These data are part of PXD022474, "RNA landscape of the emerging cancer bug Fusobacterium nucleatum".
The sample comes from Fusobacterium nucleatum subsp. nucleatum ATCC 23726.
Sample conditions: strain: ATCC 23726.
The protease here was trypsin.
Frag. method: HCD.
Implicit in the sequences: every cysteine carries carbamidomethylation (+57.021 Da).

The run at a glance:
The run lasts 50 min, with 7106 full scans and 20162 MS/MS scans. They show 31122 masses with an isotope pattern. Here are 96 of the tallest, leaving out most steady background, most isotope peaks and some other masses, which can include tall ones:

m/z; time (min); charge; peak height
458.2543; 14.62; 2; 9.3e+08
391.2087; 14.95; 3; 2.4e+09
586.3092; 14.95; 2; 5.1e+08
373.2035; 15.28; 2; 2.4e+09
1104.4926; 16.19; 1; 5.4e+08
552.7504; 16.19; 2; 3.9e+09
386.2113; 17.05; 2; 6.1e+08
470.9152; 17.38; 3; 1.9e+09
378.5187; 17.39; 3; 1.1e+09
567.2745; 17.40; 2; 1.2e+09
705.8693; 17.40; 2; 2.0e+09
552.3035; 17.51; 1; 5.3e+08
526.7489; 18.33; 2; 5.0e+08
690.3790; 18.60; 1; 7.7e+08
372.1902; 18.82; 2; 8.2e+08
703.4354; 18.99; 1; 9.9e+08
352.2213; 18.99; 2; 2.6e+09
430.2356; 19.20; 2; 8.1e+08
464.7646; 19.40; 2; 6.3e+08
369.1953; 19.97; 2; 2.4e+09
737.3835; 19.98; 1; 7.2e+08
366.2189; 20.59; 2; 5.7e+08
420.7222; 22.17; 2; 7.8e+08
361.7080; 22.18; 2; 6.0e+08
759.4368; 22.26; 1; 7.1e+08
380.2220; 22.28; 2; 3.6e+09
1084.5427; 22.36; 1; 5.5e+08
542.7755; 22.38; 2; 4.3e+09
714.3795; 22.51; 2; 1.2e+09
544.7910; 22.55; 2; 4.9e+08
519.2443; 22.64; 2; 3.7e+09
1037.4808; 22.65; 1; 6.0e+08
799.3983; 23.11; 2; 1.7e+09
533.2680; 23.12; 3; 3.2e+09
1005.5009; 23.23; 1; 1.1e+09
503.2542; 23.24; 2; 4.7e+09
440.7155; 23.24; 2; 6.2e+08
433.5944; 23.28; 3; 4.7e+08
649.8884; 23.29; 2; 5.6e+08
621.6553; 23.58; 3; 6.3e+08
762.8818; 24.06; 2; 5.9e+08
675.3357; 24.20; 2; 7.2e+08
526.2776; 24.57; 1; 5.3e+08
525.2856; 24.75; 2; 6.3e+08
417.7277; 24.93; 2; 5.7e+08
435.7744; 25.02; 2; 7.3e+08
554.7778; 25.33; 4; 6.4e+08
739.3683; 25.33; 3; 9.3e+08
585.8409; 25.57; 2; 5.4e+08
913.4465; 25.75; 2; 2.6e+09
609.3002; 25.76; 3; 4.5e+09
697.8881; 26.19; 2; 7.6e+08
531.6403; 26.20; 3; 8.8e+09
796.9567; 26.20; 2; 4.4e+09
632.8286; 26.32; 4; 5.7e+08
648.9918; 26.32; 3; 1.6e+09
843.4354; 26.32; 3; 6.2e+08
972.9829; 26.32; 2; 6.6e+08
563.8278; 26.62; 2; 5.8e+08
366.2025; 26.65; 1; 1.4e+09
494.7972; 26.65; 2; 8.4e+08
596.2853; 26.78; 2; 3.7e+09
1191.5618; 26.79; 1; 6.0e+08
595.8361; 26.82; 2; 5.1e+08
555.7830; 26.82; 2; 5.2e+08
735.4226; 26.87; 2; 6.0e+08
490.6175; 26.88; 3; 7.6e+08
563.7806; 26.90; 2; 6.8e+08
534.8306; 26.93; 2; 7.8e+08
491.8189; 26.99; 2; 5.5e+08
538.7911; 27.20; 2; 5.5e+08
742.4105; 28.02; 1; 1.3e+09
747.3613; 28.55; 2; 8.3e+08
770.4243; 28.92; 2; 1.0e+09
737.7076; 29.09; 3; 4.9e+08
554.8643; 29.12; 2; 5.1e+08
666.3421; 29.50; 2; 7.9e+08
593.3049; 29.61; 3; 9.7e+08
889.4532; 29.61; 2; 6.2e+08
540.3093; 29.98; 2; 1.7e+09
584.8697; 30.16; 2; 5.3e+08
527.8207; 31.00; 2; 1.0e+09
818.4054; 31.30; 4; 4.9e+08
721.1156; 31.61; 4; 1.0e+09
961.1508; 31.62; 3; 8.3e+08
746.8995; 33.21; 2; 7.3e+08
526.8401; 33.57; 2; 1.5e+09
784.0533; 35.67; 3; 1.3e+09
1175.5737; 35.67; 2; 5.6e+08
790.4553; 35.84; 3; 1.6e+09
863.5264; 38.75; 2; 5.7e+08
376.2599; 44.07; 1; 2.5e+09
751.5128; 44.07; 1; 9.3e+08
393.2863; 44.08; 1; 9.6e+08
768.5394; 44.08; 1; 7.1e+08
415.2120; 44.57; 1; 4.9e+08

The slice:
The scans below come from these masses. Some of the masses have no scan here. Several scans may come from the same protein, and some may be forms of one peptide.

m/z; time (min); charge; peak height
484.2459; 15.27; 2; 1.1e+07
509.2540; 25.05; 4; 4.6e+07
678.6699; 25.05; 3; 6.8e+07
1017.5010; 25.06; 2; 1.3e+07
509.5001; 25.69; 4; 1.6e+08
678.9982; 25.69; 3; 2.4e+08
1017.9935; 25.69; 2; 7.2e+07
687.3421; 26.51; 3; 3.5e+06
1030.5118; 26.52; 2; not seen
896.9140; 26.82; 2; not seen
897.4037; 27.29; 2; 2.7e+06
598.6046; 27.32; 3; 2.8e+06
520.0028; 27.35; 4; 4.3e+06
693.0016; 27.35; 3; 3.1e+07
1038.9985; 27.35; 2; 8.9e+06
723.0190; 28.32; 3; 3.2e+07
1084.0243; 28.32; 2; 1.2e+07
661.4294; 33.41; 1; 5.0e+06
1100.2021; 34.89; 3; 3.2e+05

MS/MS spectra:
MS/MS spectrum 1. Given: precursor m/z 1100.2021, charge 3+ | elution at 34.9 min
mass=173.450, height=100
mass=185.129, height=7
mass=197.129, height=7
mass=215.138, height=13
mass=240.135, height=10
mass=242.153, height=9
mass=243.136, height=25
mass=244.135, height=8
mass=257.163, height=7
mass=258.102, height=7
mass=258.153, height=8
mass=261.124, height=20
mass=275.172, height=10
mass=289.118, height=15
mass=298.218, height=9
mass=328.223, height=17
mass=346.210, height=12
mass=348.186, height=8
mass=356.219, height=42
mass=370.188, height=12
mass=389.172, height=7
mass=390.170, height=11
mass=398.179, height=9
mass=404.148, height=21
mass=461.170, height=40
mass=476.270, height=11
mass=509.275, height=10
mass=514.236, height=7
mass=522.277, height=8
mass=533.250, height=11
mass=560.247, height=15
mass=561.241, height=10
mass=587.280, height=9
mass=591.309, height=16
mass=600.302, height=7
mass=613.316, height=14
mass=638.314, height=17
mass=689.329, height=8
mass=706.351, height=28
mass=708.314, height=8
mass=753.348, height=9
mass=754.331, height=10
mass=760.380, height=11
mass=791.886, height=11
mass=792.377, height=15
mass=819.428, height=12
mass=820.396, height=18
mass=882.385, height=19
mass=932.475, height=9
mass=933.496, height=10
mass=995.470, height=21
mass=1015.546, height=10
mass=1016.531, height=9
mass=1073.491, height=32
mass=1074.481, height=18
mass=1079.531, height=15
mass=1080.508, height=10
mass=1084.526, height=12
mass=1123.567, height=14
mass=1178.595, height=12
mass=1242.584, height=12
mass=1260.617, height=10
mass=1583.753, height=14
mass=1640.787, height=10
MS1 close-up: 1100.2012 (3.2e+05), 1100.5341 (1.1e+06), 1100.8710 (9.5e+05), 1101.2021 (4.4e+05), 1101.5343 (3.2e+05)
Peak annotations:
mz,ion
275.172,y2+
346.210,y3+
509.275,y4+
638.314,y5+
753.348,y6+
882.385,y7+
995.470,y8+
1123.567,y9+
1583.753,y13+
792.377,y13++
243.136,b2+
356.219,b3+
613.316,b5+
1260.617,b11+
257.163,y2-H2O+
1079.531,b19-H2O++
215.138,a2+
328.223,a3+
242.153,GAL internal
Candidates:
1) (+27.99)-TIIQEEFDKGALDNLTETEKLEDEYAQK: 25%
Protein: Bacterial extracellular solute-binding protein, family 7 (HMPREF0397_0438, D5RB53), if the peptide is right

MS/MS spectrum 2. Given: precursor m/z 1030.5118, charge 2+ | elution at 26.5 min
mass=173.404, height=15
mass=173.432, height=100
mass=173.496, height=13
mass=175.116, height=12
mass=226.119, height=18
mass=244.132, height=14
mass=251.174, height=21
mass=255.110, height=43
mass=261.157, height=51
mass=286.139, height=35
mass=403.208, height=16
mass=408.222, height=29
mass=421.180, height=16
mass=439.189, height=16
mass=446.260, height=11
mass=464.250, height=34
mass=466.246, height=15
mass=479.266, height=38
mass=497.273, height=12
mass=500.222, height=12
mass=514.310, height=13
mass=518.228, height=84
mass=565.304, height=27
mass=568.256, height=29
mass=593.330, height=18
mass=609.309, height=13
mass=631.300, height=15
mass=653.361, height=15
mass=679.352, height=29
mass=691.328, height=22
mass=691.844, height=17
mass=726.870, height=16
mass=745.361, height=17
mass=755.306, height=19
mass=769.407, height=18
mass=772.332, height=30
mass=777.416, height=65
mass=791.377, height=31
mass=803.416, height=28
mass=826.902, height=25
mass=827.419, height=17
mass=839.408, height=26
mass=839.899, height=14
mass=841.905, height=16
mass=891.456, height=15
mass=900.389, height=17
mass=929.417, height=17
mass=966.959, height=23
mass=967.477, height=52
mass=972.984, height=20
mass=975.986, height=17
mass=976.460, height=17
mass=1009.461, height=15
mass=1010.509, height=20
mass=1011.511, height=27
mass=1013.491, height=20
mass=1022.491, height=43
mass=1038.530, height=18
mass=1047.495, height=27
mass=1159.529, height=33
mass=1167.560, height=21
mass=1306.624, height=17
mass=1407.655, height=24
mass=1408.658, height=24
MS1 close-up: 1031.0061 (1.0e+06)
Peak annotations:
mz,ion
261.157,y2+
408.222,y3+
479.266,y4+
679.352,y6+
1022.491,y9+
1159.529,y10+
1306.624,y11+
1407.655,y12+
839.408,y15++
497.273,b4+
653.361,b6+
1038.530,b9+
1167.560,b10+
691.328,b12++
726.870,b13++
791.377,b14++
826.902,b15++
244.132,y2-NH3+
745.361,y13-NH3++
251.174,b2-NH3+
286.139,VDA internal
1408.658,y12+ iso1
Candidates:
1) (+26.02)-LKDNGVTFHEVDAEAFNK: 85%
Protein: Bacterial extracellular solute-binding protein, family 7 (HMPREF0397_0438, D5RB53)

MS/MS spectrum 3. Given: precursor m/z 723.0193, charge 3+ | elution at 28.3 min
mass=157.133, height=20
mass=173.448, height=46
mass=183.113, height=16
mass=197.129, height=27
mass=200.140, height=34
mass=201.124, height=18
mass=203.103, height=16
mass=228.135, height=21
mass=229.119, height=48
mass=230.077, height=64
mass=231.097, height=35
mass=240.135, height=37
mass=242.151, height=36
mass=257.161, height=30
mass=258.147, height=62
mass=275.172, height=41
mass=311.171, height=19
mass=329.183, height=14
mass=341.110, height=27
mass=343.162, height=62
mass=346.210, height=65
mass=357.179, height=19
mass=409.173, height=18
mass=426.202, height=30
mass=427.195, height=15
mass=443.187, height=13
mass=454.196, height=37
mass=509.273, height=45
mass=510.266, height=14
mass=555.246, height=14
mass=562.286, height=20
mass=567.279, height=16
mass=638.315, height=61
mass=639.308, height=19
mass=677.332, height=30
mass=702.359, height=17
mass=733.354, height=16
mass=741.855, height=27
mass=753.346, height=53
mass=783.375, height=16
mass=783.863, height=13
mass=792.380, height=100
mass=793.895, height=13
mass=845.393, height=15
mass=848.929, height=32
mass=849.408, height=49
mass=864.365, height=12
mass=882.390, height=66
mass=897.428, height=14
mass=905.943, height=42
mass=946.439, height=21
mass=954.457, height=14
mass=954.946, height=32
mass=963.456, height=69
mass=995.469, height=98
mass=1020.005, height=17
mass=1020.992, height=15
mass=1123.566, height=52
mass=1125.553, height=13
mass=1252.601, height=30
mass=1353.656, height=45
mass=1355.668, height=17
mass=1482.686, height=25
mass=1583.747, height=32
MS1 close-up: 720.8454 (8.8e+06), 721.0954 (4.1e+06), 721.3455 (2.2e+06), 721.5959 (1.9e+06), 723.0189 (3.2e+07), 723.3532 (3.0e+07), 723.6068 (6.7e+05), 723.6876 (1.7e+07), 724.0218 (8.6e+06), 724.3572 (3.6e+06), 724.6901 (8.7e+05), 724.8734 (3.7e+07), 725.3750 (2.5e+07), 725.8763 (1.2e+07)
Peak annotations:
mz,ion
275.172,y2+
346.210,y3+
509.273,y4+
638.315,y5+
753.346,y6+
882.390,y7+
995.469,y8+
1123.566,y9+
562.286,y9++
1252.601,y10+
1353.656,y11+
677.332,y11++
1482.686,y12+
741.855,y12++
1583.747,y13+
792.380,y13++
848.929,y14++
905.943,y15++
963.456,y16++
1020.005,y17++
242.151,b3+
357.179,b4+
257.161,y2-H2O+
258.147,y2-NH3+
329.183,y3-NH3+
783.375,y13-H2O++
783.863,y13-NH3++
954.457,y16-H2O++
954.946,y16-NH3++
454.196,b5-NH3+
567.279,b6-NH3+
897.428,b9-H2O+
200.140,NL-CO internal
201.124,LD-CO internal
203.103,TE-CO internal
228.135,NL internal
229.119,LD internal
230.077,DN internal
231.097,TE internal
343.162,LDN internal
Candidates:
1) GALDNLTETEKLEDEYAQK: 99%
Protein: Bacterial extracellular solute-binding protein, family 7 (HMPREF0397_0438, D5RB53)

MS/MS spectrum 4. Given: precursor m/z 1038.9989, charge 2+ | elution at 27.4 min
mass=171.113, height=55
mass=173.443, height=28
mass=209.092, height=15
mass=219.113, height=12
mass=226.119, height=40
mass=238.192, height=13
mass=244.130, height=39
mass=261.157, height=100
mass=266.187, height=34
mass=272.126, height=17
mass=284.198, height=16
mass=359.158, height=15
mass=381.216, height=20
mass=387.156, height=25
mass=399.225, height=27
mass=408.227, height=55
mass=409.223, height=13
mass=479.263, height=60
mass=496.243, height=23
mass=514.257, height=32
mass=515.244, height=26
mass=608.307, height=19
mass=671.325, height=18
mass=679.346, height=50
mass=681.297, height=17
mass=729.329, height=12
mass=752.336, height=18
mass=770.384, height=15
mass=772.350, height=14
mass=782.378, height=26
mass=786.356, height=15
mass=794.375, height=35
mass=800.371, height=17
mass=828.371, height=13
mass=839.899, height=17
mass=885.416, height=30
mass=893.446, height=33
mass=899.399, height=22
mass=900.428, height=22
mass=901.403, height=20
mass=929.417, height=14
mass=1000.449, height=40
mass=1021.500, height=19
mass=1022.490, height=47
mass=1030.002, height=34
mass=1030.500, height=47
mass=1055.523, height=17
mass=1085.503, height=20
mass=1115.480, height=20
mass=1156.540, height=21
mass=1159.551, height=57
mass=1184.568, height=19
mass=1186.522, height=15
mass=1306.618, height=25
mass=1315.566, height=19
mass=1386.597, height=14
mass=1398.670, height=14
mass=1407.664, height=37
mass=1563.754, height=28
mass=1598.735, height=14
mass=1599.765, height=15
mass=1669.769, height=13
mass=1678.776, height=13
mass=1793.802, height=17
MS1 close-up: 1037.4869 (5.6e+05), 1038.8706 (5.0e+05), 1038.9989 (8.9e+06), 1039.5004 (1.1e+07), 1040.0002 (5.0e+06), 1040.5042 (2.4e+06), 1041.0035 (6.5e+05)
Against scan 2, the neutral mass is about 16.97 Da heavier. The peaks in common include that scan's y2+, y3+, y4+, y6+, y9+, y10+, y11+ and y12+. Shifted by that mass: scan 2's b4+ to 514.257, b9+ to 1055.523.
Peak annotations:
mz,ion
261.157,y2+
408.227,y3+
479.263,y4+
608.307,y5+
679.346,y6+
794.375,y7+
893.446,y8+
1022.490,y9+
1159.551,y10+
1306.618,y11+
1407.664,y12+
1563.754,y14+
782.378,y14++
514.257,b4+
1055.523,b9+
1184.568,b10+
1398.670,b12+
1598.735,b14+
1669.769,b15+
244.130,y2-NH3+
496.243,b4-H2O+
900.428,b16-NH3++
1030.002,p-H2O++
1030.500,p-NH3++
219.113,AF internal
272.126,AEA internal
387.156,DAEA internal
Candidates:
1) (+43.01)-LKDNGVTFHEVDAEAFNK: 80%
2) LK(+43.01)DNGVTFHEVDAEAFNK: 5%
Protein: Bacterial extracellular solute-binding protein, family 7 (HMPREF0397_0438, D5RB53)

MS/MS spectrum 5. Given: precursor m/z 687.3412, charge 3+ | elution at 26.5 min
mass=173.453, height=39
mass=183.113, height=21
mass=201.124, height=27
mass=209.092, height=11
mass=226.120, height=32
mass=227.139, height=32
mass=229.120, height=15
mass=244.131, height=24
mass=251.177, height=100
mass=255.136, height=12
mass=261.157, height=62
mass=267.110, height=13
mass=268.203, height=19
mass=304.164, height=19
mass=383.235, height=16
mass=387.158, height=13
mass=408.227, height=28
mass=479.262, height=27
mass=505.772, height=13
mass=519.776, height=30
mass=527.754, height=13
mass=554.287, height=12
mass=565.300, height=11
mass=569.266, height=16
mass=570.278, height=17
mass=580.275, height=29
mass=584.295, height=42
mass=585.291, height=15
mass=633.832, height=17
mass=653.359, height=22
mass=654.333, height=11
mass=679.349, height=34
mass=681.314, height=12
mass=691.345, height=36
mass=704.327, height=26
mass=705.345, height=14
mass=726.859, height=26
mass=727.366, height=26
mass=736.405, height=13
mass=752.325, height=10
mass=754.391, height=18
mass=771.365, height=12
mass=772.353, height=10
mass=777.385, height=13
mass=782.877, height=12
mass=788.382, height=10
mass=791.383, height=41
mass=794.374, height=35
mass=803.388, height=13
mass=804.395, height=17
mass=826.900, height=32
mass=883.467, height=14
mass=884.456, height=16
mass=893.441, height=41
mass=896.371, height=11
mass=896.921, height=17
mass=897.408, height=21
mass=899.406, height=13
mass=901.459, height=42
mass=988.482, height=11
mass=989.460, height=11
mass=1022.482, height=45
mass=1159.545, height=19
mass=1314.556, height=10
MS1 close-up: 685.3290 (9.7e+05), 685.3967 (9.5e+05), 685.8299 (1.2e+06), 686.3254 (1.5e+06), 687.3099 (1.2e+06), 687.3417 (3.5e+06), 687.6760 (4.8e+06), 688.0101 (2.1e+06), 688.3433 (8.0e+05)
Same neutral mass as scan 2, in a different charge state and at about the same time. Recurring here: scan 2's b14++, b15++, y2+, y3+, y4+, y6+, y9+ and y10+.
Peak annotations:
mz,ion
261.157,y2+
408.227,y3+
479.262,y4+
679.349,y6+
794.374,y7+
893.441,y8+
1022.482,y9+
1159.545,y10+
580.275,y10++
704.327,y12++
896.921,y16++
268.203,b2+
383.235,b3+
554.287,b5+
653.359,b6+
519.776,b9++
584.295,b10++
633.832,b11++
691.345,b12++
726.859,b13++
791.383,b14++
826.900,b15++
244.131,y2-NH3+
251.177,b2-NH3+
183.113,b3-H2O++
736.405,b7-H2O+
883.467,b8-H2O+
884.456,b8-NH3+
782.877,b14-NH3++
201.124,VT internal
229.120,EV internal
267.110,HE internal
727.366,b13++ iso1
Candidates:
1) (+26.02)-LKDNGVTFHEVDAEAFNK: 70%
Protein: Bacterial extracellular solute-binding protein, family 7 (HMPREF0397_0438, D5RB53), if the peptide is right

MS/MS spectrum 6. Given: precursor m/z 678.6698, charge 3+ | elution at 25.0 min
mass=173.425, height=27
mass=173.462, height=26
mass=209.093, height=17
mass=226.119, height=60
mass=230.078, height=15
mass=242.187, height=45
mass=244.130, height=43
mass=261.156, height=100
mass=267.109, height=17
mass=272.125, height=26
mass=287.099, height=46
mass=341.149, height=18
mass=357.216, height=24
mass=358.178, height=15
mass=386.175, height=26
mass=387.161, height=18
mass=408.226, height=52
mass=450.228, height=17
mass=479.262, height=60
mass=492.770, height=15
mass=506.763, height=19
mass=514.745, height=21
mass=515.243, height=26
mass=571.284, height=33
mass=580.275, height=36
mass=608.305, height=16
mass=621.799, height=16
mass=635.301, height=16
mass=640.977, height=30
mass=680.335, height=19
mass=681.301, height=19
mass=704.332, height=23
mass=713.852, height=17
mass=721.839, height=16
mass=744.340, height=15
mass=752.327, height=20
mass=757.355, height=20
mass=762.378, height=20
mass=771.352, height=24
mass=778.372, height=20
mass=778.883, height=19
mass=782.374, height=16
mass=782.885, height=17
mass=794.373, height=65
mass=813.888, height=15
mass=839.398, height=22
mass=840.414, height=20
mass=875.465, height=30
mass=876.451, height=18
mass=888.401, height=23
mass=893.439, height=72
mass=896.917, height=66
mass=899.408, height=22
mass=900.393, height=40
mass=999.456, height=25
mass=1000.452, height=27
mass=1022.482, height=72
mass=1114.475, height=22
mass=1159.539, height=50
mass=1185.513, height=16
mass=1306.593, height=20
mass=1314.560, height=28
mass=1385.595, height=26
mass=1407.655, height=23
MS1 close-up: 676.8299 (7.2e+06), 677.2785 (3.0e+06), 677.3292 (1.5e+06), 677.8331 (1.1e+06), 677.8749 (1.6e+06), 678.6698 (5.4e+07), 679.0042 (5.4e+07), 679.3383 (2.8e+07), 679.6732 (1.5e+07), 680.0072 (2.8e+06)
Against scan 2, this peptide measures about 26.02 Da lighter. Recurring here: that scan's y2+, y3+, y4+, y9+, y10+, y12+ and y15++. Moved by the same mass, divided by the ion's charge: that scan's b13++ to 713.852, b14++ to 778.372, b15++ to 813.888.
Peak annotations:
mz,ion
261.156,y2+
408.226,y3+
479.262,y4+
608.305,y5+
794.373,y7+
893.439,y8+
1022.482,y9+
1159.539,y10+
580.275,y10++
1407.655,y12+
704.332,y12++
782.374,y14++
839.398,y15++
896.917,y16++
640.977,y17+++
242.187,b2+
357.216,b3+
875.465,b8+
506.763,b9++
571.284,b10++
713.852,b13++
778.372,b14++
813.888,b15++
244.130,y2-NH3+
888.401,y16-NH3++
230.078,DN internal
267.109,HE internal
272.125,AEA internal
287.099,DNG internal
Candidates:
1) LKDNGVTFHEVDAEAFNK: 99%
Protein: Bacterial extracellular solute-binding protein, family 7 (HMPREF0397_0438, D5RB53)

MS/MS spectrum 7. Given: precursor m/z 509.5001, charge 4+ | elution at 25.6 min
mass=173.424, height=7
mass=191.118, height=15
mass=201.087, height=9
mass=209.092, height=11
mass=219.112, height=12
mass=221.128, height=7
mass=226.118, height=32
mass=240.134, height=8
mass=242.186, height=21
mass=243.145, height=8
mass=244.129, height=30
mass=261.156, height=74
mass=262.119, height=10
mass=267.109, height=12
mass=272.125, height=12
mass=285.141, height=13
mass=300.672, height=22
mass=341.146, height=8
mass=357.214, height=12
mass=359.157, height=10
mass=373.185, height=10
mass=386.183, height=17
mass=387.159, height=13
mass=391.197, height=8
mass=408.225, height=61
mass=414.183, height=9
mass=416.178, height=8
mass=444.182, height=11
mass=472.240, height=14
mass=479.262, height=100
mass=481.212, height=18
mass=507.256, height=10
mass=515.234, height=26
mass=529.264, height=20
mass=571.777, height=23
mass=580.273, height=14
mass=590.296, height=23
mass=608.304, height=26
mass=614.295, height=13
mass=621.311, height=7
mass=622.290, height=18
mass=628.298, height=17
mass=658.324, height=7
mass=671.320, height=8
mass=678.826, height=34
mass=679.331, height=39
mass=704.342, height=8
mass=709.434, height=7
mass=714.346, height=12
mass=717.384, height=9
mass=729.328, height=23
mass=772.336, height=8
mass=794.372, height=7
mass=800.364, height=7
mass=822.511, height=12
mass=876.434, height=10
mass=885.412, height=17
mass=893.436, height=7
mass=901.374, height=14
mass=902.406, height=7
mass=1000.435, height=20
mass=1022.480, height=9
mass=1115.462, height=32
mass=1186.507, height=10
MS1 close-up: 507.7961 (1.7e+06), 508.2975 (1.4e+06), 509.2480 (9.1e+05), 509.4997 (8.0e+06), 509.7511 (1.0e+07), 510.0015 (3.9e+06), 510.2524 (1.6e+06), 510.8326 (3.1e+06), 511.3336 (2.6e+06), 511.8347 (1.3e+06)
Compared with scan 6, this peptide measures about 0.98 Da heavier. Recurring here: that scan's y2+, y3+, y4+, y5+, y7+, y8+, y9+ and y10++. Shifted by that mass, divided by the ion's charge: that scan's b9++ to 507.256, b10++ to 571.777, b13++ to 714.346.
Peak annotations:
mz,ion
261.156,y2+
408.225,y3+
479.262,y4+
240.134,y4++
608.304,y5+
794.372,y7+
893.436,y8+
1022.480,y9+
580.273,y10++
242.186,b2+
357.214,b3+
472.240,b4+
529.264,b5+
507.256,b9++
571.777,b10++
621.311,b11++
678.826,b12++
714.346,b13++
243.145,y2-H2O+
244.129,y2-NH3+
391.197,y3-NH3+
590.296,y5-H2O+
191.118,AF-CO internal
201.087,AE internal
219.112,AF internal
262.119,FN internal
267.109,HE internal
272.125,N(+0.98)GV internal
359.157,KDN(+0.98) internal
386.183,TFH internal
416.178,KDN(+0.98)G internal
679.331,b12++ iso1
Candidates:
1) LKDN(+0.98)GVTFHEVDAEAFNK: 98%
Protein: Bacterial extracellular solute-binding protein, family 7 (HMPREF0397_0438, D5RB53)

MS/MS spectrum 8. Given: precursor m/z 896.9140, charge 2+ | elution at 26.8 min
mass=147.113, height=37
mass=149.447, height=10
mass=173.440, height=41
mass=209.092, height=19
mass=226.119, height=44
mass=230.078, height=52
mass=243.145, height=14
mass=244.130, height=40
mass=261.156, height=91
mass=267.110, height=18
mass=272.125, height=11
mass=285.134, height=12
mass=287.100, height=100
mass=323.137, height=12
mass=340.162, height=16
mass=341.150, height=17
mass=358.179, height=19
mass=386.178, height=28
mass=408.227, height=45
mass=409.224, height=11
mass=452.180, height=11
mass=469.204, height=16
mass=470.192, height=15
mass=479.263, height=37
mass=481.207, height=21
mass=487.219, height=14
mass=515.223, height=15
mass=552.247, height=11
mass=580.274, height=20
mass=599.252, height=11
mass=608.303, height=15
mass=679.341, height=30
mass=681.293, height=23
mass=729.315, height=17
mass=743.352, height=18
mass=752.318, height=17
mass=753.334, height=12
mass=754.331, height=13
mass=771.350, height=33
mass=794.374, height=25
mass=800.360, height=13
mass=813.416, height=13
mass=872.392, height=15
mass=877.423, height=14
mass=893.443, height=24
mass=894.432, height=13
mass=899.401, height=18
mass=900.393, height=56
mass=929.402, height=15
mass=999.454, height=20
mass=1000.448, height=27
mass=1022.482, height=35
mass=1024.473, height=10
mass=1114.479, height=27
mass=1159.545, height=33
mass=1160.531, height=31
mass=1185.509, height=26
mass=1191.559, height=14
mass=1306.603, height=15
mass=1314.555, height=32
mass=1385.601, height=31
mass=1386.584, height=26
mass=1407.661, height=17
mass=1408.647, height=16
Compared with scan 6, the neutral mass is about 241.17 Da lighter. The peaks in common include scan 6's y4+, y5+, y7+, y8+, y9+, y10+, y10++ and y12+.
Peak annotations:
mz,ion
147.113,y1+
261.156,y2+
408.227,y3+
479.263,y4+
608.303,y5+
679.341,y6+
794.374,y7+
893.443,y8+
1022.482,y9+
1159.545,y10+
580.274,y10++
1306.603,y11+
1407.661,y12+
230.078,b2+
287.100,b3+
487.219,b5+
771.350,b7+
900.393,b8+
999.454,b9+
1114.479,b10+
1185.509,b11+
1314.555,b12+
1385.601,b13+
243.145,y2-H2O+
244.130,y2-NH3+
469.204,b5-H2O+
470.192,b5-NH3+
753.334,b7-H2O+
754.331,b7-NH3+
743.352,a7+
872.392,a8+
267.110,HE internal
272.125,AEA internal
285.134,FH internal
481.207,HEVD internal
515.223,TFHE internal
Candidates:
1) DNGVTFHEVDAEAFNK: 99%
Protein: Bacterial extracellular solute-binding protein, family 7 (HMPREF0397_0438, D5RB53)

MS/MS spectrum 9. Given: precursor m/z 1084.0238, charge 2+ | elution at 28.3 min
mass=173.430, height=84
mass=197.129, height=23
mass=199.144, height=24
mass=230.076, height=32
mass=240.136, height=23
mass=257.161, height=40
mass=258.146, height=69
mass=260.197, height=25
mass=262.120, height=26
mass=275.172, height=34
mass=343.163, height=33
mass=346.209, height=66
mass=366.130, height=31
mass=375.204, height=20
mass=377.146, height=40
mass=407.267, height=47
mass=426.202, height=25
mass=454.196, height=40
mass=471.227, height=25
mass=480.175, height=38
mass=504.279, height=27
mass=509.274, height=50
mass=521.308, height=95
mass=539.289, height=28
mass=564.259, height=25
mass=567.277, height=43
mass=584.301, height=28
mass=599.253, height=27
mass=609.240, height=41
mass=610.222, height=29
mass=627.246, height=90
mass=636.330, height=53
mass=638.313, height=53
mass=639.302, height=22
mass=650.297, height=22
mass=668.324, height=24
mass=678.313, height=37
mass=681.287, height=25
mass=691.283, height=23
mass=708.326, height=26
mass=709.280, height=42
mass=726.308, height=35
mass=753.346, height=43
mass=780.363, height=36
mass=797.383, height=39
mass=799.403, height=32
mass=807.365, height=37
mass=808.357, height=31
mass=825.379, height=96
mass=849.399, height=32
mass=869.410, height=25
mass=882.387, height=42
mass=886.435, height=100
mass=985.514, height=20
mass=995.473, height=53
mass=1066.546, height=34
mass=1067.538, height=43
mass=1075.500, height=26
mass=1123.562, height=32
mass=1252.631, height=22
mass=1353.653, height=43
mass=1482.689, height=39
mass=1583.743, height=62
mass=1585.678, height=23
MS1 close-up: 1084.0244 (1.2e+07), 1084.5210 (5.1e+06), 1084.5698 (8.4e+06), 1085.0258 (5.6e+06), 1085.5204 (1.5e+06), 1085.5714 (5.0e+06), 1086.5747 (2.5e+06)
Same neutral mass as scan 3, at another charge and at about the same time. Shared peaks include scan 3's y5+, y6+, y7+, y8+, y9+, y11+, y12+ and y13+.
Peak annotations:
mz,ion
275.172,y2+
346.209,y3+
509.274,y4+
638.313,y5+
753.346,y6+
882.387,y7+
995.473,y8+
1123.562,y9+
1353.653,y11+
1482.689,y12+
1583.743,y13+
471.227,b5+
584.301,b6+
257.161,y2-H2O+
258.146,y2-NH3+
454.196,b5-NH3+
567.277,b6-NH3+
668.324,b7-NH3+
1075.500,p-NH3++
343.163,LDN internal
Candidates:
1) GALDNLTETEKLEDEYAQK: 99%
Protein: Bacterial extracellular solute-binding protein, family 7 (HMPREF0397_0438, D5RB53)

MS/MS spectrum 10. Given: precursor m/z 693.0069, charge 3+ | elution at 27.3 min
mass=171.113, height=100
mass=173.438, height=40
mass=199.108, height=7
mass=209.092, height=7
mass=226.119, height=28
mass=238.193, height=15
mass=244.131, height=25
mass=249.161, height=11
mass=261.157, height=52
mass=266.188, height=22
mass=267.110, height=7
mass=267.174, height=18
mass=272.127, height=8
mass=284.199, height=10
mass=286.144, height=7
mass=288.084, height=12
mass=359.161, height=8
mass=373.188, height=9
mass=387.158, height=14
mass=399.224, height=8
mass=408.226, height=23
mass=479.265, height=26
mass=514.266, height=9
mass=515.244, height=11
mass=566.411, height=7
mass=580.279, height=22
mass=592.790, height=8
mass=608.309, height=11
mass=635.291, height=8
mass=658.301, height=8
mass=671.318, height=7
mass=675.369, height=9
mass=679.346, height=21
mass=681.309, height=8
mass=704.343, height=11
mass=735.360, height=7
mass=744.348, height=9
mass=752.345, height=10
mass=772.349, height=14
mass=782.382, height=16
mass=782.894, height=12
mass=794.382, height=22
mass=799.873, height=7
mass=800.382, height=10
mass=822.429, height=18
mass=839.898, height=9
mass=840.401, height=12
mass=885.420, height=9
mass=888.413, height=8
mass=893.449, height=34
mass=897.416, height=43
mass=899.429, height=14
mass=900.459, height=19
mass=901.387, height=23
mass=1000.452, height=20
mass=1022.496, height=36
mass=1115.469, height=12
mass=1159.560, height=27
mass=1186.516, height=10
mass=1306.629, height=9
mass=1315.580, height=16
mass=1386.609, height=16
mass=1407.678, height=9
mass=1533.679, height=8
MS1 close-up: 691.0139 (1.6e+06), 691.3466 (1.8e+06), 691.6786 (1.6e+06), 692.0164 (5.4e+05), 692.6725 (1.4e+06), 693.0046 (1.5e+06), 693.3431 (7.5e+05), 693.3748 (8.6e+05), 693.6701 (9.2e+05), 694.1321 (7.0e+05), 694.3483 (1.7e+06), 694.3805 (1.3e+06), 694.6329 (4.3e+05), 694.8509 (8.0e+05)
Compared with scan 6, the neutral mass is about 43.01 Da heavier. The peaks in common include scan 6's y7+, y8+, y9+, y10+, y10++, y12+, y12++ and y14++. Moved by the same mass, divided by the ion's charge: that scan's b10++ to 592.790, b13++ to 735.360, b14++ to 799.873.
Peak annotations:
mz,ion
261.157,y2+
408.226,y3+
479.265,y4+
608.309,y5+
679.346,y6+
794.382,y7+
893.449,y8+
1022.496,y9+
1159.560,y10+
580.279,y10++
1306.629,y11+
1407.678,y12+
704.343,y12++
782.382,y14++
514.266,b4+
286.144,b5++
592.790,b10++
735.360,b13++
799.873,b14++
244.131,y2-NH3+
888.413,y16-NH3++
900.459,b8-H2O+
272.127,AEA internal
Candidates:
1) (+43.01)-LKDNGVTFHEVDAEAFNK: 85%
Protein: Bacterial extracellular solute-binding protein, family 7 (HMPREF0397_0438, D5RB53)

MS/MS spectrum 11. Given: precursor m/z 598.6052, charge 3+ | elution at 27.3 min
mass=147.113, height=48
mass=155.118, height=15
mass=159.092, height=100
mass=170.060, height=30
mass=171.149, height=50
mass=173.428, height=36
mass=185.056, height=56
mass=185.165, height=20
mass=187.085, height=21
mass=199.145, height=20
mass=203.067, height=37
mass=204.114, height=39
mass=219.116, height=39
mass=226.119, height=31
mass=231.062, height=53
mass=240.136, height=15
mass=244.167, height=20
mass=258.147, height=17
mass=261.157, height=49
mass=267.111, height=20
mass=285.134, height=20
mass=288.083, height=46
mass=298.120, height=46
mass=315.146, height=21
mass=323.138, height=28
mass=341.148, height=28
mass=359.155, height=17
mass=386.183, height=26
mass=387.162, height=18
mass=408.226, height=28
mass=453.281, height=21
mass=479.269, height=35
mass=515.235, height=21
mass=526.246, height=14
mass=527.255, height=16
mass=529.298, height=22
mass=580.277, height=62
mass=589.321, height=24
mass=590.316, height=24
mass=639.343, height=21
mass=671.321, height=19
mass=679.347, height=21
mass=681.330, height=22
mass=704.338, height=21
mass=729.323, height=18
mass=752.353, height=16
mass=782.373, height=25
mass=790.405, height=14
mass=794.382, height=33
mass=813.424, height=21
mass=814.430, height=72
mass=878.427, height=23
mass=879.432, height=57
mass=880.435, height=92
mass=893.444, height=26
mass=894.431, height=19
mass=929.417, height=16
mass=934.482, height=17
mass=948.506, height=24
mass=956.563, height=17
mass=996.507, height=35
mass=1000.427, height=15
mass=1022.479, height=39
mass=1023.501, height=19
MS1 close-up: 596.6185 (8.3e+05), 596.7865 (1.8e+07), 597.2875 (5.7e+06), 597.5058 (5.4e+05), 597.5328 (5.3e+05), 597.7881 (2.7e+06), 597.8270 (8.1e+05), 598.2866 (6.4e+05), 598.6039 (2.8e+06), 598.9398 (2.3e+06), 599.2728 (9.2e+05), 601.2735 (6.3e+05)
Relative to scan 8, this peptide measures about 0.98 Da heavier. The peaks in common include that scan's y2+, y3+, y4+, y6+, y7+, y8+, y9+ and y10++. Shifted by that mass: that scan's b2+ to 231.062, b3+ to 288.083, b9+ to 1000.427.
Peak annotations:
mz,ion
147.113,y1+
261.157,y2+
408.226,y3+
479.269,y4+
240.136,y4++
679.347,y6+
794.382,y7+
893.444,y8+
1022.479,y9+
580.277,y10++
704.338,y12++
782.373,y14++
231.062,b2+
288.083,b3+
1000.427,b9+
203.067,a2+
258.147,GVT internal
386.183,TFH internal
Candidates:
1) DN(+0.98)GVTFHEVDAEAFNK: 95%
Protein: Bacterial extracellular solute-binding protein, family 7 (HMPREF0397_0438, D5RB53)

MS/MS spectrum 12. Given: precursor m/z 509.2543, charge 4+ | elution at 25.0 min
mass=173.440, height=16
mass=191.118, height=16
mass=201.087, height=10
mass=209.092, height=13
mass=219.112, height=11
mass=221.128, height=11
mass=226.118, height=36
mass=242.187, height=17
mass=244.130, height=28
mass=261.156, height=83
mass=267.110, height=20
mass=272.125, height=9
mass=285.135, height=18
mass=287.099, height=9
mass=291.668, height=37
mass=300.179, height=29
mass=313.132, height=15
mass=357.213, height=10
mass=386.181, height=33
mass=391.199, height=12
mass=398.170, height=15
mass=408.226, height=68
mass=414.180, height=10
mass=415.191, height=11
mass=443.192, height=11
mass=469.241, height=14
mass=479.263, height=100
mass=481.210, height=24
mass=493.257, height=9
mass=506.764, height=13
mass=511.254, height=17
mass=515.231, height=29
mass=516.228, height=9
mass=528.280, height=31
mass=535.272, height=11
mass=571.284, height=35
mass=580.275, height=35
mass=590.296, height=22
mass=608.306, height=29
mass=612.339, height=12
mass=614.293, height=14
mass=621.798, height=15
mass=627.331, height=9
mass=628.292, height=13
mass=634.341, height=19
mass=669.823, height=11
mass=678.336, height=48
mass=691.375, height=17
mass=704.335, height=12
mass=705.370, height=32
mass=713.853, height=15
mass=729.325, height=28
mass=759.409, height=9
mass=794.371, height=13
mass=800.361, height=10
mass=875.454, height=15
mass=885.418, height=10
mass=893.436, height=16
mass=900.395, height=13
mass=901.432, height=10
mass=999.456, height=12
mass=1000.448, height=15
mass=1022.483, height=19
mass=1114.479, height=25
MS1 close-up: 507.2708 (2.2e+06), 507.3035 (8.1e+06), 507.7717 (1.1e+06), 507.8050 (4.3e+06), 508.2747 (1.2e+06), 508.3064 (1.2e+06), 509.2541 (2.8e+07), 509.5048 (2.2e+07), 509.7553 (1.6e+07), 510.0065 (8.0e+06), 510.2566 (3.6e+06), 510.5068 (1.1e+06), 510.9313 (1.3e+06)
Same neutral mass as scan 6, at another charge and at about the same time. Shared peaks include that scan's y3+, y4+, y5+, y7+, y8+, y9+, y10++ and y12++.
Peak annotations:
mz,ion
261.156,y2+
408.226,y3+
479.263,y4+
608.306,y5+
794.371,y7+
893.436,y8+
1022.483,y9+
580.275,y10++
704.335,y12++
242.187,b2+
357.213,b3+
528.280,b5+
506.764,b9++
571.284,b10++
678.336,b12++
713.853,b13++
244.130,y2-NH3+
391.199,y3-NH3+
590.296,y5-H2O+
511.254,b5-NH3+
669.823,b12-NH3++
191.118,AF-CO internal
201.087,AE internal
219.112,AF internal
267.110,HE internal
272.125,AEA internal
285.135,FH internal
287.099,DNG internal
386.181,TFH internal
414.180,FHE internal
Candidates:
1) LKDNGVTFHEVDAEAFNK: 99%
Protein: Bacterial extracellular solute-binding protein, family 7 (HMPREF0397_0438, D5RB53)

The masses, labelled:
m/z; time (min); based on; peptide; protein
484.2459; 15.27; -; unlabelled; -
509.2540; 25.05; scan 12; LKDNGVTFHEVDAEAFNK; Bacterial extracellular solute-binding protein, family 7 (D5RB53)
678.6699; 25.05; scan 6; LKDNGVTFHEVDAEAFNK; Bacterial extracellular solute-binding protein, family 7 (D5RB53)
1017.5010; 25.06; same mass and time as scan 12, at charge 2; LKDNGVTFHEVDAEAFNK; Bacterial extracellular solute-binding protein, family 7 (D5RB53)
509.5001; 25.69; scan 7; LKDN(+0.98)GVTFHEVDAEAFNK; Bacterial extracellular solute-binding protein, family 7 (D5RB53)
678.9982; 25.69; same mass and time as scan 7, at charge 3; LKDN(+0.98)GVTFHEVDAEAFNK; Bacterial extracellular solute-binding protein, family 7 (D5RB53)
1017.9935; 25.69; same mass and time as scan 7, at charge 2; LKDN(+0.98)GVTFHEVDAEAFNK; Bacterial extracellular solute-binding protein, family 7 (D5RB53)
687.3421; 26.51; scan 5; (+26.02)-LKDNGVTFHEVDAEAFNK (uncertain); Bacterial extracellular solute-binding protein, family 7 (D5RB53), if the peptide is right
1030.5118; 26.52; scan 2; (+26.02)-LKDNGVTFHEVDAEAFNK; Bacterial extracellular solute-binding protein, family 7 (D5RB53)
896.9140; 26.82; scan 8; DNGVTFHEVDAEAFNK; Bacterial extracellular solute-binding protein, family 7 (D5RB53)
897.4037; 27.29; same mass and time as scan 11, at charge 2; DN(+0.98)GVTFHEVDAEAFNK; Bacterial extracellular solute-binding protein, family 7 (D5RB53)
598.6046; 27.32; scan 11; DN(+0.98)GVTFHEVDAEAFNK; Bacterial extracellular solute-binding protein, family 7 (D5RB53)
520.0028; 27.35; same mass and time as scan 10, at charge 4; (+43.01)-LKDNGVTFHEVDAEAFNK; Bacterial extracellular solute-binding protein, family 7 (D5RB53)
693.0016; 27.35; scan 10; (+43.01)-LKDNGVTFHEVDAEAFNK; Bacterial extracellular solute-binding protein, family 7 (D5RB53)
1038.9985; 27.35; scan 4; (+43.01)-LKDNGVTFHEVDAEAFNK (site uncertain); Bacterial extracellular solute-binding protein, family 7 (D5RB53)
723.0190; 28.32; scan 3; GALDNLTETEKLEDEYAQK; Bacterial extracellular solute-binding protein, family 7 (D5RB53)
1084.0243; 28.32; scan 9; GALDNLTETEKLEDEYAQK; Bacterial extracellular solute-binding protein, family 7 (D5RB53)
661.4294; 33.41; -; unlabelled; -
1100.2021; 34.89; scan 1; (+27.99)-TIIQEEFDKGALDNLTETEKLEDEYAQK (only a guess); Bacterial extracellular solute-binding protein, family 7 (D5RB53), if the peptide is right

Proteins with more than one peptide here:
- Scans 2, 3, 4, 6, 7, 8, 9, 10, 11 and 12: 3 peptides of Bacterial extracellular solute-binding protein, family 7 (HMPREF0397_0438, D5RB53). These scans cover residues 276-312 of its 347 residues. Scans 1 and 5 may belong here too.